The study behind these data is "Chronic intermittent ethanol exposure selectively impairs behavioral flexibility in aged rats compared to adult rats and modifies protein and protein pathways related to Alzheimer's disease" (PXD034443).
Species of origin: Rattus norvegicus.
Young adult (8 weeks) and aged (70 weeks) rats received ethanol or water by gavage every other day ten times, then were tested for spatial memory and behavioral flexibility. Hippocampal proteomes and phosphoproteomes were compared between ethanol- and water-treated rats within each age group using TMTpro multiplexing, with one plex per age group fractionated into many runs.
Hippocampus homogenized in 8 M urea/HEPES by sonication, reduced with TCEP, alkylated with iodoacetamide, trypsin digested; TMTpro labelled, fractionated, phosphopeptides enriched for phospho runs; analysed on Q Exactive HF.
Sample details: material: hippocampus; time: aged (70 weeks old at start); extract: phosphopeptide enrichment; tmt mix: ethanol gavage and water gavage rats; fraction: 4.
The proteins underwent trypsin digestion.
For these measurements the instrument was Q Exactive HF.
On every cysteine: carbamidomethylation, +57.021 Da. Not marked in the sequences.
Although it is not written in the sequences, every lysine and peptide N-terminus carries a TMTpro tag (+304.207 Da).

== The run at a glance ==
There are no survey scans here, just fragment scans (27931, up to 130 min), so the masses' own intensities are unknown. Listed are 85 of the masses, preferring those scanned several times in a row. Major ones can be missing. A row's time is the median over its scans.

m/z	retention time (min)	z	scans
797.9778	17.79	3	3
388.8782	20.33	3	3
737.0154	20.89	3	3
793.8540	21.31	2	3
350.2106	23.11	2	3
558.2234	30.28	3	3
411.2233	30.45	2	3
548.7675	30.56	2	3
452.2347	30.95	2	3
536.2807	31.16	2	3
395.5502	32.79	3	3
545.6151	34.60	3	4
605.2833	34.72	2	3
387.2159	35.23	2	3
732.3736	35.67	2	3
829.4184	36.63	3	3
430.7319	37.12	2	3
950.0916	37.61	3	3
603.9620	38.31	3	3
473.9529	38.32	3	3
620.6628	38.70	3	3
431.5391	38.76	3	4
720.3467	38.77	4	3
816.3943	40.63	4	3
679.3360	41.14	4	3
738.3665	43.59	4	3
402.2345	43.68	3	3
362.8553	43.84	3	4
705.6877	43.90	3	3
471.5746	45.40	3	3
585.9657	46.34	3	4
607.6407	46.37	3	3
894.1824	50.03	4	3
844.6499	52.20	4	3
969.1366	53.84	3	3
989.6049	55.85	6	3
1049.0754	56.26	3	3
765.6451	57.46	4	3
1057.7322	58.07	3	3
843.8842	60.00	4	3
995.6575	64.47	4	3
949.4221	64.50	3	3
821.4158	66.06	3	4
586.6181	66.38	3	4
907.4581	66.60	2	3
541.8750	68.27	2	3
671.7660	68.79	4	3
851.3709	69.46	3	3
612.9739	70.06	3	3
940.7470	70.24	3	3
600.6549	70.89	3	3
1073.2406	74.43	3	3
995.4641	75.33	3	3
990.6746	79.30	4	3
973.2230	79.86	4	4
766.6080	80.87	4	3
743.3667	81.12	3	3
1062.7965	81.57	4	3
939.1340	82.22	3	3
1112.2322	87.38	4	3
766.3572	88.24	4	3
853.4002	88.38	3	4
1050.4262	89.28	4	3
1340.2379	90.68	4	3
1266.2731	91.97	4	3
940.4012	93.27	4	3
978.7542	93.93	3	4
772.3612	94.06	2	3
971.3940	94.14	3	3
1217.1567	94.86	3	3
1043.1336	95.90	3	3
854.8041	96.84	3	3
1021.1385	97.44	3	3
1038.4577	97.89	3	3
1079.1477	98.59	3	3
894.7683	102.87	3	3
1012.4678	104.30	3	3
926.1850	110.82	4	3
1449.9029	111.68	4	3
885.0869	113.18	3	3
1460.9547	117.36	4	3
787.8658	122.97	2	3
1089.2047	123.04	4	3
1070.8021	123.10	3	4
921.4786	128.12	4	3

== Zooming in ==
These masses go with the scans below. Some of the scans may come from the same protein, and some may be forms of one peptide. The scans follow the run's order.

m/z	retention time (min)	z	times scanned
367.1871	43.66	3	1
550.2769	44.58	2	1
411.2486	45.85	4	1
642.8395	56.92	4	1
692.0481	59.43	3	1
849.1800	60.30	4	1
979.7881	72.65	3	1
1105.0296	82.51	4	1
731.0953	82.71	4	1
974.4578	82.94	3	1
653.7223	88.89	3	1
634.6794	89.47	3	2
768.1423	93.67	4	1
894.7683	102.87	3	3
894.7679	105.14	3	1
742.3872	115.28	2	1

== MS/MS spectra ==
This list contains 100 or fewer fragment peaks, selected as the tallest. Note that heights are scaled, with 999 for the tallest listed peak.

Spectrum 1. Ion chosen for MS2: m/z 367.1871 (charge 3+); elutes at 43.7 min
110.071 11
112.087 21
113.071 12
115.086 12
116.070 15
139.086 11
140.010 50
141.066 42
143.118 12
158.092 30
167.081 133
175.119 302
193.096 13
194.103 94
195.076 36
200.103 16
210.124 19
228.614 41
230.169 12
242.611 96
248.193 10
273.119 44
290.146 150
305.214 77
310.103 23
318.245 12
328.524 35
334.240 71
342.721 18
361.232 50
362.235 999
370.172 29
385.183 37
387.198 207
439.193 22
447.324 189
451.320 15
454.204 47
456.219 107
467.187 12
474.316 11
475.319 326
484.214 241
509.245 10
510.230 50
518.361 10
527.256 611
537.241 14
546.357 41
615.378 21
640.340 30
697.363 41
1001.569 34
Proposed sequence: GLAS[+79.9663]PDR
Confidence in the match: high, 99%
Source protein: A-kinase anchor protein 12 (Akap12, Q5QD51)
What each peak is: 112.087 imm(R-NH3), 158.092 y1-NH3, 175.119 y1, 194.103 y3 2+, 228.614 y4-H3PO4 2+, 273.119 y2-NH3, 290.146 y2, 305.214 tag ion, 334.240 a1, 362.235 b1, 370.172 y3-NH3, 387.198 y3, 447.324 a2, 456.219 y4-H3PO4, 475.319 b2, 518.361 a3, 527.256 y5-H3PO4, 546.357 b3, 615.378 b4-H3PO4, 640.340 y6-H3PO4

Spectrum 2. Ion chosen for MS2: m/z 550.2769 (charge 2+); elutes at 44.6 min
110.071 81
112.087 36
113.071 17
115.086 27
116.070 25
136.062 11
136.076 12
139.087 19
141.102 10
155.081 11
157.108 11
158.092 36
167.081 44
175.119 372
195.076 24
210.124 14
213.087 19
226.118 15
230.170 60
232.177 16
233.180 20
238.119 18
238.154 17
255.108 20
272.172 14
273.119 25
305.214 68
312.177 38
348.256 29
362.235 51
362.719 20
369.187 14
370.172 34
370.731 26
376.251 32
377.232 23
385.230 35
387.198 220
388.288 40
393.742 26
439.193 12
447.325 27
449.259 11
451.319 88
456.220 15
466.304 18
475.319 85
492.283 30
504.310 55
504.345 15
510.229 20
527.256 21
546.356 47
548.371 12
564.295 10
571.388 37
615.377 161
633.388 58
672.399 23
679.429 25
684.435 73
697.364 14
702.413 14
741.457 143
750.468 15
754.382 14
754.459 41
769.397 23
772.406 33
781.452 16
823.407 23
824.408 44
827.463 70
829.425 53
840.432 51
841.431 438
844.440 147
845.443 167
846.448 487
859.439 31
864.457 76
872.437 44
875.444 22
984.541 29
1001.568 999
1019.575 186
Same neutral mass as scan 1, at another charge. Shared peaks include that scan's b1, b2, b3, y1 and y3.
Proposed sequence: GLAS[+79.9663]PDR
Confidence in the match: high, 98%
Source protein: A-kinase anchor protein 12 (Akap12, Q5QD51)
What each peak is: 112.087 imm(R-NH3), 157.108 y1-H2O, 158.092 y1-NH3, 175.119 y1, 273.119 y2-NH3, 305.214 tag ion, 362.235 b1, 369.187 y3-H2O, 370.172 y3-NH3, 387.198 y3, 447.325 a2, 456.220 y4-H3PO4, 475.319 b2, 527.256 y5-H3PO4, 546.356 b3, 615.377 b4-H3PO4, 827.463 b6-H3PO4

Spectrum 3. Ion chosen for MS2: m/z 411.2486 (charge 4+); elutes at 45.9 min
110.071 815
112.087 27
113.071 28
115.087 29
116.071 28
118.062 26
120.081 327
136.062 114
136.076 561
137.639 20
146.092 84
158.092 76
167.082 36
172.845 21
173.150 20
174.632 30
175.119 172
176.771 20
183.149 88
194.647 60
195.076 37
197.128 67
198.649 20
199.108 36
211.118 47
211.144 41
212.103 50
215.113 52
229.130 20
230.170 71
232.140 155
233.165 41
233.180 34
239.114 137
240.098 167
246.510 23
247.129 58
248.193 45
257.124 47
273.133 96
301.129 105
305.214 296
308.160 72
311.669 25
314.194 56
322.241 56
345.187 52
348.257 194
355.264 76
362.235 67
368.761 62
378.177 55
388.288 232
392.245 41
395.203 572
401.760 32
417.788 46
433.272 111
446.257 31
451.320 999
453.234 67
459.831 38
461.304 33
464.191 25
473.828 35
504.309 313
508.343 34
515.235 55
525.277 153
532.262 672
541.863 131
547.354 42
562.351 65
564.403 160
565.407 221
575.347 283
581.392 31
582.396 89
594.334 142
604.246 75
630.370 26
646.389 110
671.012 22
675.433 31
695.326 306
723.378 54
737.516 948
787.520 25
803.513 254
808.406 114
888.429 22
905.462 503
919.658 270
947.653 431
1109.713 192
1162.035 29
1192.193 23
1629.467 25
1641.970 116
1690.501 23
Proposed sequence: KPLYHYGR
Confidence in the match: high, 99%
Source protein: Misshapen-like kinase 1 (Mink1, F1LP90)
What each peak is: 110.071 imm(H), 112.087 imm(R-NH3), 136.076 imm(Y), 158.092 y1-NH3, 175.119 y1, 183.149 int(PL-CO), 211.144 int(PL), 215.113 y2-NH3, 232.140 y2, 273.133 int(YH-CO), 301.129 int(YH), 305.214 tag ion, 378.177 y3-NH3, 395.203 y3, 417.788 b2 2+, 453.234 y7 2+, 464.191 int(YHY), 515.235 y4-NH3, 532.262 y4, 695.326 y5, 737.516 b1, 808.406 y6, 888.429 y7-NH3, 905.462 y7, 919.658 a3, 947.653 b3, 1641.970 p

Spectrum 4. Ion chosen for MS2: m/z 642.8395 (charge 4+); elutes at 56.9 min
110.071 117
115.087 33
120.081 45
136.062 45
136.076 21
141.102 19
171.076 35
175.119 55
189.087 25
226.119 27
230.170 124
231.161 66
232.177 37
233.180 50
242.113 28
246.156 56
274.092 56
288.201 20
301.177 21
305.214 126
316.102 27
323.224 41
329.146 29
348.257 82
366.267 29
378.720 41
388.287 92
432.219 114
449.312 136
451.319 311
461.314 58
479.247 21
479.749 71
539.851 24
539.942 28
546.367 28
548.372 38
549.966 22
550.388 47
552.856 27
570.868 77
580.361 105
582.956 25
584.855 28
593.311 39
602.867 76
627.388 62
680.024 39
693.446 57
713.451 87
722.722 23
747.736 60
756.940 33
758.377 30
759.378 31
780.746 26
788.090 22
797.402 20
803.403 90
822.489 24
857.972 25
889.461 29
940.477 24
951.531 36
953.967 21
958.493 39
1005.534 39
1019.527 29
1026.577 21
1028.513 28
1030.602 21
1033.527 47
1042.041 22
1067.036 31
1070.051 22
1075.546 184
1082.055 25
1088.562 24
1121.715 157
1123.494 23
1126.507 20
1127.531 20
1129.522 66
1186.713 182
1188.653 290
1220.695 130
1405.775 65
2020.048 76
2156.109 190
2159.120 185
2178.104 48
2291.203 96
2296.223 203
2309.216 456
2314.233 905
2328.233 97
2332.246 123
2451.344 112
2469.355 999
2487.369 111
Proposed sequence: RPS[+79.9663]ESDKEEELEK
Confidence in the match: fairly high, 90%
Source protein: A-kinase anchor protein 12 (Akap12, Q5QD51)
What each peak is: 231.161 b1 2+, 305.214 tag ion, 378.720 b4-H3PO4 2+, 451.319 y1, 461.314 b1, 479.749 b6-H3PO4 2+, 539.942 b8 3+, 580.361 y2, 582.956 b9 3+, 627.388 b3-H3PO4, 693.446 y3, 756.940 y7 2+, 822.489 y4, 857.972 y9 2+, 889.461 b10-H3PO4 2+, 951.531 y5, 958.493 b6-H3PO4, 1005.534 y12-H3PO4 2+, 2020.048 b12-H3PO4

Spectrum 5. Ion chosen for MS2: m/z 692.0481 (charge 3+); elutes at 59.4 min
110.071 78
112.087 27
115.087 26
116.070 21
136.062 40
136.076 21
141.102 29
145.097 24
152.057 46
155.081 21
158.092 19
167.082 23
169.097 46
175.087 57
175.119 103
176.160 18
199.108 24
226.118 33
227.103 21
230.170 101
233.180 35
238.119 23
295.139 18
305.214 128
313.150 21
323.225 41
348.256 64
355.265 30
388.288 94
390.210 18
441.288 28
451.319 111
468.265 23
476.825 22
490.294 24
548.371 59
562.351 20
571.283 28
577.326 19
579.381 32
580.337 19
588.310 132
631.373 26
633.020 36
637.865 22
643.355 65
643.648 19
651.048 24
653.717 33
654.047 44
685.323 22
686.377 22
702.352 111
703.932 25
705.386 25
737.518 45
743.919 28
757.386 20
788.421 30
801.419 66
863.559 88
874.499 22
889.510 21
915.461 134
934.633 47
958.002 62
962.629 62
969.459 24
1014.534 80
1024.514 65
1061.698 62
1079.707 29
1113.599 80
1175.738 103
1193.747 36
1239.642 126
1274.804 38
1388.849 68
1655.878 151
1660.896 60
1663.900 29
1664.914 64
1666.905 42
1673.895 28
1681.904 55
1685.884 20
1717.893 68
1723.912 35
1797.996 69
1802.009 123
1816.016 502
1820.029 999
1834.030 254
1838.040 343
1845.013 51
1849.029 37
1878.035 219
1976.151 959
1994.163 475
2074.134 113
Proposed sequence: KGS[+79.9663]VVNVNPTNTR
Confidence in the match: high, 99%
Source protein: Misshapen-like kinase 1 (Mink1, F1LP90)
What each peak is: 112.087 imm(R-NH3), 158.092 y1-NH3, 175.119 y1, 305.214 tag ion, 390.210 y3, 571.283 y5-NH3, 580.337 b5 2+, 588.310 y5, 685.323 y6-NH3, 686.377 p-NH3 3+, 702.352 y6, 737.518 b1, 743.919 b8 2+, 801.419 y7, 863.559 b3-H3PO4, 915.461 y8, 962.629 b4-H3PO4, 1014.534 y9, 1061.698 b5-H3PO4, 1113.599 y10, 1175.738 b6-H3PO4, 1239.642 y12-H3PO4, 1274.804 b7-H3PO4, 1388.849 b8-H3PO4, 1666.905 b10-H2O, 2074.134 p

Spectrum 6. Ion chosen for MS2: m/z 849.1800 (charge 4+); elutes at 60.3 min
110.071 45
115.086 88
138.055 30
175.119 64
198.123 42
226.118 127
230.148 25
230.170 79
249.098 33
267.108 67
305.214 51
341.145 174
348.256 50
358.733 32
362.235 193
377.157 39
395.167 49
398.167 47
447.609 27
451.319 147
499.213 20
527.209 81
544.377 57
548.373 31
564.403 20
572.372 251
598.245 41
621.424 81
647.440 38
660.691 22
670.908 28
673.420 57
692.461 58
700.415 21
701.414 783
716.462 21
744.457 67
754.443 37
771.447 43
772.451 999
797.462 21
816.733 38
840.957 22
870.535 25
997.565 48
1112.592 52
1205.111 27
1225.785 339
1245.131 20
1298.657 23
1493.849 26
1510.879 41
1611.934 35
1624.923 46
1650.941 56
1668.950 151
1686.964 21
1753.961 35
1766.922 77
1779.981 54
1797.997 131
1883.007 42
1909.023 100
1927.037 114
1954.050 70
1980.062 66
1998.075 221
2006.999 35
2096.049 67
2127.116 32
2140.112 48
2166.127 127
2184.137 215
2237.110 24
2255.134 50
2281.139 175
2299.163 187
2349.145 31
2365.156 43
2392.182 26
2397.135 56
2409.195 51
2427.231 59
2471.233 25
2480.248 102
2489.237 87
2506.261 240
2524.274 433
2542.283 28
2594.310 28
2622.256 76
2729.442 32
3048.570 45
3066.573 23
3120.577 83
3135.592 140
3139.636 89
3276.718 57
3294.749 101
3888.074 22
Proposed sequence: GPLEAPQDGEAEEGTTS[+79.9663]DGEKKR
Confidence in the match: low, 60%
Next best: GPLEAPQDGEAEEGTT[+79.9663]SDGEKKR (very low, 30%); GPLEAPQDGEAEEGT[+79.9663]TSDGEKKR (very low, 5%)
These differ only in where the modification sits.
Source protein: A-kinase anchor protein 12 (Akap12, Q5QD51)
What each peak is, taking the likeliest candidate: 175.119 y1, 198.123 int(PQ-CO), 226.118 int(PQ), 305.214 tag ion, 341.145 int(PQD), 362.235 b1, 398.167 int(PQDG), 447.609 y6 3+, 527.209 int(PQDGE), 544.377 a3, 572.372 b3, 598.245 int(PQDGEA), 670.908 y6 2+, 673.420 a4, 701.414 b4, 744.457 a5, 754.443 b5-H2O, 772.451 b5, 997.565 b7, 1112.592 b8, 1225.785 y5, 1298.657 b10, 1510.879 y8-H3PO4, 1611.934 y9-H3PO4, 1668.950 y10-H3PO4, 1766.922 y10, 1797.997 y11-H3PO4, 1927.037 y12-H3PO4, 1998.075 y13-H3PO4, 2006.999 y12-H2O, 2096.049 y13, 2127.116 y14-H3PO4, 2184.137 y15-H3PO4, 2299.163 y16-H3PO4, 2397.135 y16, 2427.231 y17-H3PO4, 2524.274 y18-H3PO4, 2622.256 y18

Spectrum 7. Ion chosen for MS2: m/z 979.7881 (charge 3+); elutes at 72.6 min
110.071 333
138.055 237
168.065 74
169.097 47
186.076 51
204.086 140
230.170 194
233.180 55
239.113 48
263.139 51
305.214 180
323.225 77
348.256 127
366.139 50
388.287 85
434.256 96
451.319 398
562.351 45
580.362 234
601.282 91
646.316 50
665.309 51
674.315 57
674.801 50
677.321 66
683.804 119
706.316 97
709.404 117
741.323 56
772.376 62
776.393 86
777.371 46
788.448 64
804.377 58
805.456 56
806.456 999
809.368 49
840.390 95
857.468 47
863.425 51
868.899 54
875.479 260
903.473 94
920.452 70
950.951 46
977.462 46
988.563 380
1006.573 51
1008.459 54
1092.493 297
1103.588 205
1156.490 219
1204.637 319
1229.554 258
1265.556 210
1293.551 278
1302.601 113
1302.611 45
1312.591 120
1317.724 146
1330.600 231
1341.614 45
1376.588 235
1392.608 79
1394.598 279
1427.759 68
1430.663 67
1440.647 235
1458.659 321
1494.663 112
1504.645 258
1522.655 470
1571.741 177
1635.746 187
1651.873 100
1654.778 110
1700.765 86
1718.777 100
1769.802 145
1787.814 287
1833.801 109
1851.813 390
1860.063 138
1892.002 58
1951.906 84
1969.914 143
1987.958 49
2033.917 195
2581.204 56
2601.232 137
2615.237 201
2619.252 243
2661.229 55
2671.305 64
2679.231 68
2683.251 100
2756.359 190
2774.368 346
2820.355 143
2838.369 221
Proposed sequence: EM[+15.9949]CVSGGDHTQLTDLS[+79.9663]PEEK
Confidence in the match: high, 99%
Source protein: A-kinase anchor protein 12 (Akap12, Q5QD51)
What each peak is: 110.071 imm(H), 239.113 int(HT), 305.214 tag ion, 434.256 b1, 451.319 y1, 562.351 y2-H2O, 580.362 y2, 601.282 y7 2+, 677.321 b3-CH4SO, 709.404 y3, 741.323 b3, 772.376 y10 2+, 776.393 b4-CH4SO, 788.448 y4-H2O, 806.456 y4, 809.368 b12-H2O 2+, 840.390 b4, 863.425 b5-CH4SO, 868.899 b13 2+, 875.479 y5-H3PO4, 977.462 y14 2+, 988.563 y6-H3PO4, 1092.493 b8-CH4SO, 1103.588 y7-H3PO4, 1156.490 b8, 1204.637 y8-H3PO4, 1229.554 b9-CH4SO, 1265.556 a9, 1293.551 b9, 1302.611 y8, 1317.724 y9-H3PO4, 1330.600 b10-CH4SO, 1376.588 b10-H2O, 1394.598 b10, 1458.659 b11-CH4SO, 1494.663 a11, 1504.645 b11-H2O, 1522.655 b11, 1571.741 b12-CH4SO, 1635.746 b12, 1718.777 b13-H2O, 1787.814 b14-CH4SO, 1833.801 b14-H2O, 1851.813 b14, 2033.917 b16-H3PO4

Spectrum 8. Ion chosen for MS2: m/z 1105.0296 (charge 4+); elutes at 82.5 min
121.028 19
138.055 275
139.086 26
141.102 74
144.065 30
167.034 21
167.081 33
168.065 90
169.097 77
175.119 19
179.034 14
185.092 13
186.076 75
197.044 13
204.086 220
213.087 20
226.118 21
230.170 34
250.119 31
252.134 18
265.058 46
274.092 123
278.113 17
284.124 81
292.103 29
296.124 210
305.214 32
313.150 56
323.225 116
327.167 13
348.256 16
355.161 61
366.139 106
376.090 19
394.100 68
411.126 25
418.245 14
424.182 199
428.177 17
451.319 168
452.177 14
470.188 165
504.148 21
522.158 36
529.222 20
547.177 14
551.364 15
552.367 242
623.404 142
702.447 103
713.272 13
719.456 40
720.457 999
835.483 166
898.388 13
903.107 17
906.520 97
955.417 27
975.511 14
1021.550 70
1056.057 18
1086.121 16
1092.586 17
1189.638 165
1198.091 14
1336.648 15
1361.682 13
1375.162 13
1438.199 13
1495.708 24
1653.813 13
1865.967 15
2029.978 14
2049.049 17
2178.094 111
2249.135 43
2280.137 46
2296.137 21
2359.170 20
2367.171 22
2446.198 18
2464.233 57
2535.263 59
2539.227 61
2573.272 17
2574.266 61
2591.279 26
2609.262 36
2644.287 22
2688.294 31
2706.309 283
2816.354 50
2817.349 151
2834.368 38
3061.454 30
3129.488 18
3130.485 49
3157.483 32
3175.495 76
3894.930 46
Proposed sequence: SPEQPAGSDT[+79.9663]PSELVLSGHGPAAEASGAAGDPADADPATK
Confidence in the match: very low, 35%
Next best: SPEQPAGSDTPSELVLS[+79.9663]GHGPAAEASGAAGDPADADPATK (very low, 15%); SPEQPAGS[+79.9663]DTPSELVLSGHGPAAEASGAAGDPADADPATK (very low, 15%); SPEQPAGSDTPSELVLSGHGPAAEAS[+79.9663]GAAGDPADADPATK (very low, 10%)
These differ only in where the modification sits.
Source protein: A-kinase anchor protein 12 (Akap12, Q5QD51), if the peptide is right
What each peak is, taking the likeliest candidate: 226.118 int(PAG), 284.124 int(DPA), 305.214 tag ion, 313.150 int(PAGS), 355.161 int(PEQ), 376.090 int(DT[+79.9663]P-H2O), 394.100 int(DT[+79.9663]P), 418.245 y5 2+, 428.177 int(PAGSD), 451.319 y1, 470.188 int(PADAD), 552.367 y2, 623.404 y3, 702.447 y4-H2O, 720.457 y4, 835.483 y5, 906.520 y6, 1021.550 y7, 1092.586 y8, 1189.638 y9, 1336.648 b25-H3PO4 2+, 1361.682 y11, 2816.354 b27-H3PO4, 2817.349 b27-H3PO4 M+1, 3130.485 b31-H3PO4

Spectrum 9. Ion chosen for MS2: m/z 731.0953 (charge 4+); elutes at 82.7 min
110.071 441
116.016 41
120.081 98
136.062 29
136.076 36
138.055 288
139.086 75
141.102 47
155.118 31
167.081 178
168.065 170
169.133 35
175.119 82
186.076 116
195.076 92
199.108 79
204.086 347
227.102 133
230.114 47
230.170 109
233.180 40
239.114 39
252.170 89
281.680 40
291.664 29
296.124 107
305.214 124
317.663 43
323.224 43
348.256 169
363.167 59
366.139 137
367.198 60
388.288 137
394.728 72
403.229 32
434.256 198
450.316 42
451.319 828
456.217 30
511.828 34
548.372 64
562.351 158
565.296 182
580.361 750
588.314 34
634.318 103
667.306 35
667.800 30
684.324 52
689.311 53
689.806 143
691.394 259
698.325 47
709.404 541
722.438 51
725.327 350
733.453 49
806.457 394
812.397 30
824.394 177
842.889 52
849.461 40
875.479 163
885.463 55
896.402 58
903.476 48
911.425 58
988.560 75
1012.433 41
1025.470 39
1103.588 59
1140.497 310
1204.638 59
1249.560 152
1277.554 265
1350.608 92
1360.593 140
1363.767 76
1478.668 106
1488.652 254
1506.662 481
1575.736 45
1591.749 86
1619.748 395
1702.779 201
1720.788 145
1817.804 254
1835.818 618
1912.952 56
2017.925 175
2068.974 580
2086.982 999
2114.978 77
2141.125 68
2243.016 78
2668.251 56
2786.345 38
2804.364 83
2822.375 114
Relative to scan 7, the neutral mass is about 15.99 Da lighter. Recurring here: that scan's b1, y1, y2, y3 and y4. Moved by the same mass: scan 7's b3 to 725.327, b4 to 824.394, b8 to 1140.497, b9 to 1277.554, b11 to 1506.662.
Proposed sequence: EMCVSGGDHTQLTDLS[+79.9663]PEEK
Confidence in the match: high, 99%
Source protein: A-kinase anchor protein 12 (Akap12, Q5QD51)
What each peak is: 110.071 imm(H), 199.108 int(PE-CO), 227.102 int(PE), 230.114 int(TQ), 239.114 int(HT), 281.680 y2-H2O 2+, 305.214 tag ion, 394.728 y4-H2O 2+, 434.256 b1, 451.319 y1, 562.351 y2-H2O, 565.296 b2, 580.361 y2, 689.806 b10 2+, 691.394 y3-H2O, 709.404 y3, 725.327 b3, 806.457 y4, 824.394 b4, 875.479 y5-H3PO4, 911.425 b5, 988.560 y6-H3PO4, 1025.470 b7, 1103.588 y7-H3PO4, 1140.497 b8, 1204.638 y8-H3PO4, 1249.560 a9, 1277.554 b9, 1360.593 b10-H2O, 1478.668 a11, 1488.652 b11-H2O, 1506.662 b11, 1591.749 a12, 1619.748 b12, 1702.779 b13-H2O, 1720.788 b13, 1817.804 b14-H2O, 1835.818 b14, 1912.952 y15-H3PO4, 2017.925 b16-H3PO4, 2114.978 b17-H3PO4

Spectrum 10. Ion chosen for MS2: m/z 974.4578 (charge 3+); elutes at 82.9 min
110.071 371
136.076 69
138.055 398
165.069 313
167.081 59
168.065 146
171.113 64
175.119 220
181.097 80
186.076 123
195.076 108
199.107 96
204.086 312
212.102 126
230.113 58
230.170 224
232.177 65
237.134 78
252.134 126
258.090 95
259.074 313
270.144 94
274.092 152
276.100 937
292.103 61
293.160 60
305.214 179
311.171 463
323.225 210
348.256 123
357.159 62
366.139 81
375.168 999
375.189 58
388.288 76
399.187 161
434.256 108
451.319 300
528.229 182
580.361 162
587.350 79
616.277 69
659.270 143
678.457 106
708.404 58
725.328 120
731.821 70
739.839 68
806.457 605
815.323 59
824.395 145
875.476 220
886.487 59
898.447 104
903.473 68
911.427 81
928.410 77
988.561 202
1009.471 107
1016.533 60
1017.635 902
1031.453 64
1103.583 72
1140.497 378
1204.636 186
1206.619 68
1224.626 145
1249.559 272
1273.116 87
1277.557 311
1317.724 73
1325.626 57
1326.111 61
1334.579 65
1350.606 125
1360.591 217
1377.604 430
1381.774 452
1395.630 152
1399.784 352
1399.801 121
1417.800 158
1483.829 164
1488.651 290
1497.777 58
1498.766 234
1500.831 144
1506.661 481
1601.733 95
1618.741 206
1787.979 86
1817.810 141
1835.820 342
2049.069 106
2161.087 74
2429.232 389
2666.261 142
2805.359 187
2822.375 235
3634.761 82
The same neutral mass as scan 9, at another charge and at about the same time. Recurring here: scan 9's b5, b8, b9, b11, b14, y1, y2 and y4.
Proposed sequence: EMCVSGGDHTQLTDLS[+79.9663]PEEK
Confidence in the match: high, 99%
Source protein: A-kinase anchor protein 12 (Akap12, Q5QD51)
What each peak is: 110.071 imm(H), 305.214 tag ion, 434.256 b1, 451.319 y1, 580.361 y2, 725.328 b3, 806.457 y4, 824.395 b4, 875.476 y5-H3PO4, 911.427 b5, 988.561 y6-H3PO4, 1009.471 b16-H3PO4 2+, 1103.583 y7-H3PO4, 1140.497 b8, 1204.636 y8-H3PO4, 1249.559 a9, 1277.557 b9, 1317.724 y9-H3PO4, 1360.591 b10-H2O, 1488.651 b11-H2O, 1506.661 b11, 1601.733 b12-H2O, 1817.810 b14-H2O, 1835.820 b14

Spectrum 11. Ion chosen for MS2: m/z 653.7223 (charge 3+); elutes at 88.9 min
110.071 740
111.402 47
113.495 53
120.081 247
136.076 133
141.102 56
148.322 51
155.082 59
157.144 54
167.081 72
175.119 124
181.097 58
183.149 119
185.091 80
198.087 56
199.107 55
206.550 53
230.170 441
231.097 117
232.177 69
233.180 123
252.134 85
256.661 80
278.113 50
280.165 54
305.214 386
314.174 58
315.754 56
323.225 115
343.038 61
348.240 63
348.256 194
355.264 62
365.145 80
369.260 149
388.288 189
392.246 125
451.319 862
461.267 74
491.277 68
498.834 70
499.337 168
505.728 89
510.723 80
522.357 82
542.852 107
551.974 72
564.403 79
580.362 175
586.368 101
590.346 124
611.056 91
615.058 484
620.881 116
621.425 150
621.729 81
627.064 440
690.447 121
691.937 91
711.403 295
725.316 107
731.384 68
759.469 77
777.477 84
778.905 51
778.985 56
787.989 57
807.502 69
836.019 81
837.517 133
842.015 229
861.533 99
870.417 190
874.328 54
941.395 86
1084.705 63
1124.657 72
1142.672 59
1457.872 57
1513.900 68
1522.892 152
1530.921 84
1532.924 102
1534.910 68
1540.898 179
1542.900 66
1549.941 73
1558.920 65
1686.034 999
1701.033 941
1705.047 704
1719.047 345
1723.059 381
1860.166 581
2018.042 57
Proposed sequence: KLFSSS[+79.9663]GLK
Confidence in the match: fairly high, 95%
Source protein: A-kinase anchor protein 12 (Akap12, Q5QD51)
What each peak is: 120.081 imm(F), 305.214 tag ion, 369.260 b1 2+, 451.319 y1, 499.337 b3 2+, 542.852 b4 2+, 564.403 y2, 586.368 b5 2+, 620.881 b6-H3PO4 2+, 621.425 y3, 690.447 y4-H3PO4, 777.477 y5-H3PO4, 1084.705 b4, 1124.657 y8-H3PO4

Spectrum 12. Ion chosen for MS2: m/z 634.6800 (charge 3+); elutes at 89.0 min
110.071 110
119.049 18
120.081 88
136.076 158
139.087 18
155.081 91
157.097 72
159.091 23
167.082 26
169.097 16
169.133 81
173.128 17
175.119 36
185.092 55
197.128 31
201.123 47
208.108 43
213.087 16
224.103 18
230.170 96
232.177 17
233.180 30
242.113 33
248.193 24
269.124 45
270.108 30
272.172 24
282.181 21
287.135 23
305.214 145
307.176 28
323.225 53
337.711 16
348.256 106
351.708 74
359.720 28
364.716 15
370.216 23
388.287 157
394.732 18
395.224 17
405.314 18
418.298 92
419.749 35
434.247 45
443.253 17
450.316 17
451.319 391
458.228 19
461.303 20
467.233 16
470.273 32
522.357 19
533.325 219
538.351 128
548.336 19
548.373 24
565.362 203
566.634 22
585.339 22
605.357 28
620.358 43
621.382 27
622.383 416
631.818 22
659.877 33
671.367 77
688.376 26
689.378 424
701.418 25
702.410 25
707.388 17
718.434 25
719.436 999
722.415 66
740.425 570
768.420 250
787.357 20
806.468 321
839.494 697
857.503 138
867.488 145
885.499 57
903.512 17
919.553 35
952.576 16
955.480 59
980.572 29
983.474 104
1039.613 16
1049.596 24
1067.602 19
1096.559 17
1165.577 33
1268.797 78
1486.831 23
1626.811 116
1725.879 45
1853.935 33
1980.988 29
Proposed sequence: LDSS[+79.9663]PVLSPGNK
Confidence in the match: high, 98%
Source protein: Misshapen-like kinase 1 (Mink1, F1LP90)
What each peak is: 155.081 int(PG), 157.097 int(SP-CO), 167.082 int(SP-H2O), 169.133 int(PV-CO), 173.128 int(LS-CO), 185.092 int(SP), 197.128 int(PV), 201.123 int(LS), 224.103 int(SPG-H2O), 242.113 int(SPG), 269.124 int(PGN), 305.214 tag ion, 351.708 y4-NH3 2+, 394.732 y5-H2O 2+, 395.224 y5-NH3 2+, 418.298 b1, 451.319 y1, 533.325 b2, 548.336 y2-NH3, 565.362 y2, 605.357 y3-NH3, 620.358 b3, 622.383 y3, 689.378 b4-H3PO4, 702.410 y4-NH3, 719.436 y4, 787.357 b4, 806.468 y5, 885.499 b6-H3PO4, 919.553 y6, 955.480 a6, 983.474 b6, 1096.559 b7, 1165.577 b8-H2O

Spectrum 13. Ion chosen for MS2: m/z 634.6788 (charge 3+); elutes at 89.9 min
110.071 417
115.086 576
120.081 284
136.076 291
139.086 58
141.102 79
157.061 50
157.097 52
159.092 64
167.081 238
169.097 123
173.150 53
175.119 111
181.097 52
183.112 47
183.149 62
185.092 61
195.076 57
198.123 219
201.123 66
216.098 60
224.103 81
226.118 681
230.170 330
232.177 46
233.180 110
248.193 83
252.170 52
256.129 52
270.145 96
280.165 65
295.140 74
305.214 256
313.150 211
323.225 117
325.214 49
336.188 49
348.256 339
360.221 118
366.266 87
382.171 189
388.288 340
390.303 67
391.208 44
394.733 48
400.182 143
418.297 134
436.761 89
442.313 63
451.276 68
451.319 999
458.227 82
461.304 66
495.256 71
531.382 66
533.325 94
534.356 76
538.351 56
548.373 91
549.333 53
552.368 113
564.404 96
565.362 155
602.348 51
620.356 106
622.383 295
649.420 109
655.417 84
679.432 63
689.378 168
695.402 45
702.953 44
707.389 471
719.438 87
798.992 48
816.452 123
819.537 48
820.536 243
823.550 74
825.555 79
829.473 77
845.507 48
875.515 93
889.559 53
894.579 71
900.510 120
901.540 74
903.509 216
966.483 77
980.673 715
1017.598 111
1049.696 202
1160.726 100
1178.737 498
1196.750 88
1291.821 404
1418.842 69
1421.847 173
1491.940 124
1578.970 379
Same precursor as scan 12. A modification may sit on another residue here, which would move the fragments between the two sites. Recurring here: scan 12's b1, b2, b3, y1, y2, y3 and y4.
Proposed sequence: LDSSPVLS[+79.9663]PGNK
Confidence in the match: high, 99%
Source protein: Misshapen-like kinase 1 (Mink1, F1LP90)
What each peak is: 305.214 tag ion, 360.221 y4 2+, 390.303 a1, 394.733 y5-H3PO4 2+, 418.297 b1, 451.276 y6-H3PO4 2+, 451.319 y1, 533.325 b2, 549.333 y8-H3PO4 2+, 565.362 y2, 602.348 b3-H2O, 620.356 b3, 622.383 y3, 689.378 b4-H2O, 707.389 b4, 719.438 y4, 875.515 a6, 901.540 y6-H3PO4, 903.509 b6

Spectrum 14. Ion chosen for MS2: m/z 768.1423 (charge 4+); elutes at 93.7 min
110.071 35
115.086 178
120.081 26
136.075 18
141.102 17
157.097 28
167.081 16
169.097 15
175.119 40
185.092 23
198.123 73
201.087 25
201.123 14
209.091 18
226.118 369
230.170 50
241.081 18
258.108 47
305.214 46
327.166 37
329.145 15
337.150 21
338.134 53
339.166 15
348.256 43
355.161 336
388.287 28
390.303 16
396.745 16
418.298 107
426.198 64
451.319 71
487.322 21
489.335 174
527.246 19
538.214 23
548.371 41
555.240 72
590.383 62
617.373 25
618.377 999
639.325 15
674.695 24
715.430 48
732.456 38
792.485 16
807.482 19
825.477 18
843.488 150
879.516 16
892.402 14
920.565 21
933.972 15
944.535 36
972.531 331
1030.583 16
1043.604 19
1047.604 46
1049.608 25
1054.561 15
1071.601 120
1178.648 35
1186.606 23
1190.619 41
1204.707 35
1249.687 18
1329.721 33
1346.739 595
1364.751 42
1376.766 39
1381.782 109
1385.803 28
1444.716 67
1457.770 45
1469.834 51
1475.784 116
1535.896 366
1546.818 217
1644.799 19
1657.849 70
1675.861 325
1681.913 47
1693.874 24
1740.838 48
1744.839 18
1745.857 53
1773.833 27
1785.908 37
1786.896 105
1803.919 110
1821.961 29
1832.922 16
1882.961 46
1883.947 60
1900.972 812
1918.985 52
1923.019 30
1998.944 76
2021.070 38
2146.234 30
Proposed sequence: LAEPQEVPQEAEPAEELMKS[+79.9663]R
Confidence in the match: high, 99%
Source protein: A-kinase anchor protein 12 (Akap12, Q5QD51)
What each peak is: 141.102 int(PA-CO), 169.097 int(PA), 175.119 y1, 198.123 int(PQ-CO), 201.087 int(AE), 226.118 int(PQ), 258.108 int(QE), 305.214 tag ion, 329.145 int(QEA), 337.150 int(EPQ-H2O), 355.161 int(EPQ), 390.303 a1, 418.298 b1, 426.198 int(AEPQ), 489.335 b2, 555.240 int(PQEAE), 590.383 a3, 618.377 b3, 715.430 b4, 807.482 y4-H3PO4, 825.477 b5-H2O, 843.488 b5, 920.565 y5-H3PO4, 944.535 a6, 972.531 b6, 1043.604 a7, 1049.608 y6-H3PO4, 1071.601 b7, 1178.648 y7-H3PO4, 1249.687 y8-H3PO4, 1346.739 y9-H3PO4, 1444.716 y9, 1475.784 y10-H3PO4, 1546.818 y11-H3PO4, 1644.799 y11, 1675.861 y12-H3PO4, 1773.833 y12, 1803.919 y13-H3PO4, 1900.972 y14-H3PO4, 1998.944 y14

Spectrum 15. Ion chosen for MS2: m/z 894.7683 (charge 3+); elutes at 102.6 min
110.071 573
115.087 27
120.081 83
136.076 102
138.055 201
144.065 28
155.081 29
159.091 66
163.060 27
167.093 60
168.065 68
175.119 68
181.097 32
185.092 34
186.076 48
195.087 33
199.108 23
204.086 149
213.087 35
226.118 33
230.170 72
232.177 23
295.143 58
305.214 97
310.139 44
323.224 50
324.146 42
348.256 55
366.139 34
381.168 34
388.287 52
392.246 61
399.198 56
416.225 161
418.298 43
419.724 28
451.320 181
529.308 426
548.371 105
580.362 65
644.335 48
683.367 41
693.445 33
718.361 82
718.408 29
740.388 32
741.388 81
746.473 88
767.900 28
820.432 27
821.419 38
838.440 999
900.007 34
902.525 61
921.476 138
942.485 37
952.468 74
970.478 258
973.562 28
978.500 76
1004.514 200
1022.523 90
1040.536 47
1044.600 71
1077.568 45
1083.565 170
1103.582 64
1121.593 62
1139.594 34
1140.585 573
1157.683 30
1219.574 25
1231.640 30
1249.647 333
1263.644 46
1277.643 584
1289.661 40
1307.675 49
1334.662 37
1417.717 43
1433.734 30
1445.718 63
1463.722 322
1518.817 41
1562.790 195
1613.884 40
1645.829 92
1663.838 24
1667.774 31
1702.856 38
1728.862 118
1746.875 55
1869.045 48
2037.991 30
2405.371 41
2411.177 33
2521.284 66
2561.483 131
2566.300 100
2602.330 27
Proposed sequence: SFGSGTELGHWVTT[+79.9663]PPDIPGSR
Confidence in the match: high, 99%
Source protein: Mitochondrial outer membrane protein SLC25A46 (Slc25a46, Q5EB62)
What each peak is: 110.071 imm(H), 120.081 imm(F), 155.081 int(PG), 159.091 imm(W), 167.093 int(GH-CO), 175.119 y1, 185.092 int(PD-CO), 195.087 int(GH), 213.087 int(PD), 305.214 tag ion, 310.139 int(PPD), 324.146 int(HW), 381.168 int(GHW), 392.246 b1, 399.198 y4-NH3, 416.225 y4, 419.724 y8 2+, 529.308 y5, 644.335 y6, 683.367 b4, 740.388 b5, 741.388 y7, 820.432 y8-H2O, 821.419 y8-NH3, 838.440 y8, 921.476 y9-H3PO4, 942.485 a7, 952.468 b7-H2O, 970.478 b7, 1022.523 y10-H3PO4, 1083.565 b8, 1121.593 y11-H3PO4, 1140.585 b9, 1219.574 y11, 1249.647 a10, 1277.643 b10, 1307.675 y12-H3PO4, 1445.718 b11-H2O, 1463.722 b11, 1562.790 b12, 1645.829 b13-H2O, 1663.838 b13, 1746.875 b14-H3PO4

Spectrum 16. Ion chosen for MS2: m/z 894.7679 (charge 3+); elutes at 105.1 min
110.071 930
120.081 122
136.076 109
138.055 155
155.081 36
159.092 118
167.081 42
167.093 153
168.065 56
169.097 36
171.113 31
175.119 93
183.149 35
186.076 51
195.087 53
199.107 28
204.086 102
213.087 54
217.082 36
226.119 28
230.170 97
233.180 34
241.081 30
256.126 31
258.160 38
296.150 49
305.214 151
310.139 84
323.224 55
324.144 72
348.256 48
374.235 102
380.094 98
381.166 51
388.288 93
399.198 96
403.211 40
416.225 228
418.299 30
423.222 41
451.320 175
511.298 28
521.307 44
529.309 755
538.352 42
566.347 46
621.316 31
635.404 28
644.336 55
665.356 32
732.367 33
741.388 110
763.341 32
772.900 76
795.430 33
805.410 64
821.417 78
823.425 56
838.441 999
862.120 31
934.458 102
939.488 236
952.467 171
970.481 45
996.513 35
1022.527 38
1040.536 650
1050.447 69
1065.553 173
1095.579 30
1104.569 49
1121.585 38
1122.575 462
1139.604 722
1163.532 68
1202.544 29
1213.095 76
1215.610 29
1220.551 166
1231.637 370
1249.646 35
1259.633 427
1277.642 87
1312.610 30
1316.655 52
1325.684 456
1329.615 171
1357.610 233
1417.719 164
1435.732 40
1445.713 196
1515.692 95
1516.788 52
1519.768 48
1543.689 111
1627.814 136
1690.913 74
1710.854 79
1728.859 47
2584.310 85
Same precursor as scan 15, but 3 min later. A modification may sit on another residue here, which would move the fragments between the two sites. Shared peaks include that scan's y1, y4, y5, y6, y7 and y8.
Proposed sequence: S[+79.9663]FGSGTELGHWVTTPPDIPGSR
Confidence in the match: fairly high, 90%
Next best: SFGS[+79.9663]GTELGHWVTTPPDIPGSR (very low, 5%)
These differ only in where the modification sits.
Source protein: Mitochondrial outer membrane protein SLC25A46 (Slc25a46, Q5EB62)
What each peak is, taking the likeliest candidate: 110.071 imm(H), 120.081 imm(F), 155.081 int(PG), 159.092 imm(W), 167.093 int(GH-CO), 171.113 int(LG), 175.119 y1, 195.087 int(GH), 199.107 int(TP), 213.087 int(PD), 296.150 int(HW-CO), 305.214 tag ion, 310.139 int(PPD), 324.144 int(HW), 381.166 int(GHW), 399.198 y4-NH3, 416.225 y4, 423.222 int(PPDI), 511.298 y5-H2O, 521.307 b2-H3PO4, 529.309 y5, 644.336 y6, 665.356 b4-H3PO4, 741.388 y7, 763.341 b4, 772.900 b12-H3PO4 2+, 821.417 y8-NH3, 823.425 b6-H3PO4, 838.441 y8, 939.488 y9, 952.467 b7-H3PO4, 1022.527 y10-H2O, 1040.536 y10, 1050.447 b7, 1065.553 b8-H3PO4, 1121.585 y11-H2O, 1122.575 b9-H3PO4, 1139.604 y11, 1163.532 b8, 1202.544 b9-H2O, 1220.551 b9, 1259.633 b10-H3PO4, 1325.684 y12, 1329.615 a10, 1357.610 b10, 1445.713 b11-H3PO4, 1515.692 a11, 1519.768 y14, 1543.689 b11

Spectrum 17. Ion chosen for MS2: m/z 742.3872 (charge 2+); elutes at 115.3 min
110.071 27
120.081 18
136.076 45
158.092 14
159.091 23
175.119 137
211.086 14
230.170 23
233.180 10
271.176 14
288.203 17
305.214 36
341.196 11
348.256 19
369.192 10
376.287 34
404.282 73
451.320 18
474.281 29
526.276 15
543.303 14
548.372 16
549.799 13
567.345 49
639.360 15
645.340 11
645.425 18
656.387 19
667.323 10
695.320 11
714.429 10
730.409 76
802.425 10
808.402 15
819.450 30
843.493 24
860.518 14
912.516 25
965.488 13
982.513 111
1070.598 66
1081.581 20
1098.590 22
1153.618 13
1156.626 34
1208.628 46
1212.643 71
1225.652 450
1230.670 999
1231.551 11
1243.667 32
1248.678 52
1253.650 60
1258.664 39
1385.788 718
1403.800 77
Proposed sequence: VYYLS[+79.9663]WLR
Confidence in the match: high, 99%
Source protein: Misshapen-like kinase 1 (Mink1, F1LP90)
What each peak is: 136.076 imm(Y), 158.092 y1-NH3, 159.091 imm(W), 175.119 y1, 271.176 y2-NH3, 288.203 y2, 305.214 tag ion, 376.287 a1, 404.282 b1, 474.281 y3, 543.303 y4-H3PO4, 567.345 b2, 656.387 y5-H3PO4, 730.409 b3, 819.450 y6-H3PO4, 843.493 b4, 912.516 b5-H3PO4, 982.513 y7-H3PO4, 1098.590 b6-H3PO4

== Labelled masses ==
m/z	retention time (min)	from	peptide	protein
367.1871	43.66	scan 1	GLAS[+79.9663]PDR	Akap12
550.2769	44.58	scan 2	GLAS[+79.9663]PDR	Akap12
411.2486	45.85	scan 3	KPLYHYGR	Mink1
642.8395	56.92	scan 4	RPS[+79.9663]ESDKEEELEK	Akap12
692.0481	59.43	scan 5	KGS[+79.9663]VVNVNPTNTR	Mink1
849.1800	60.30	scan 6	GPLEAPQDGEAEEGTTS[+79.9663]DGEKKR (site uncertain)	Akap12
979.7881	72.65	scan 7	EM[+15.9949]CVSGGDHTQLTDLS[+79.9663]PEEK	Akap12
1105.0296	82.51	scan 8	SPEQPAGSDT[+79.9663]PSELVLSGHGPAAEASGAAGDPADADPATK (only a guess)	Akap12, if the peptide is right
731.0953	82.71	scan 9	EMCVSGGDHTQLTDLS[+79.9663]PEEK	Akap12
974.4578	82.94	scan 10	EMCVSGGDHTQLTDLS[+79.9663]PEEK	Akap12
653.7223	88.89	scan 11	KLFSSS[+79.9663]GLK	Akap12
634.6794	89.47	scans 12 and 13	LDSSPVLS[+79.9663]PGNK	Mink1
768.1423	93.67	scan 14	LAEPQEVPQEAEPAEELMKS[+79.9663]R	Akap12
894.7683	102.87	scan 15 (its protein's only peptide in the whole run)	SFGSGTELGHWVTT[+79.9663]PPDIPGSR	Slc25a46 (rests on one peptide)
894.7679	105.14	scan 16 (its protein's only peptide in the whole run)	S[+79.9663]FGSGTELGHWVTTPPDIPGSR (site uncertain)	Slc25a46 (rests on one peptide)
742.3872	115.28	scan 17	VYYLS[+79.9663]WLR	Mink1

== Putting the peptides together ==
- Scans 1, 2, 4, 6, 7, 9, 10, 11 and 14: 6 peptides of A-kinase anchor protein 12 (Akap12, Q5QD51). These scans cover residues 433-473, 504-512, 569-591, 612-624 and 1568-1574 of its 1687 residues. Scan 8 may belong here too.
- Scans 3, 5, 12, 13 and 17: 4 peptides of Misshapen-like kinase 1 (Mink1, F1LP90). These scans cover residues 503-510, 779-790, 995-1007 and 1088-1095 of its 1336 residues.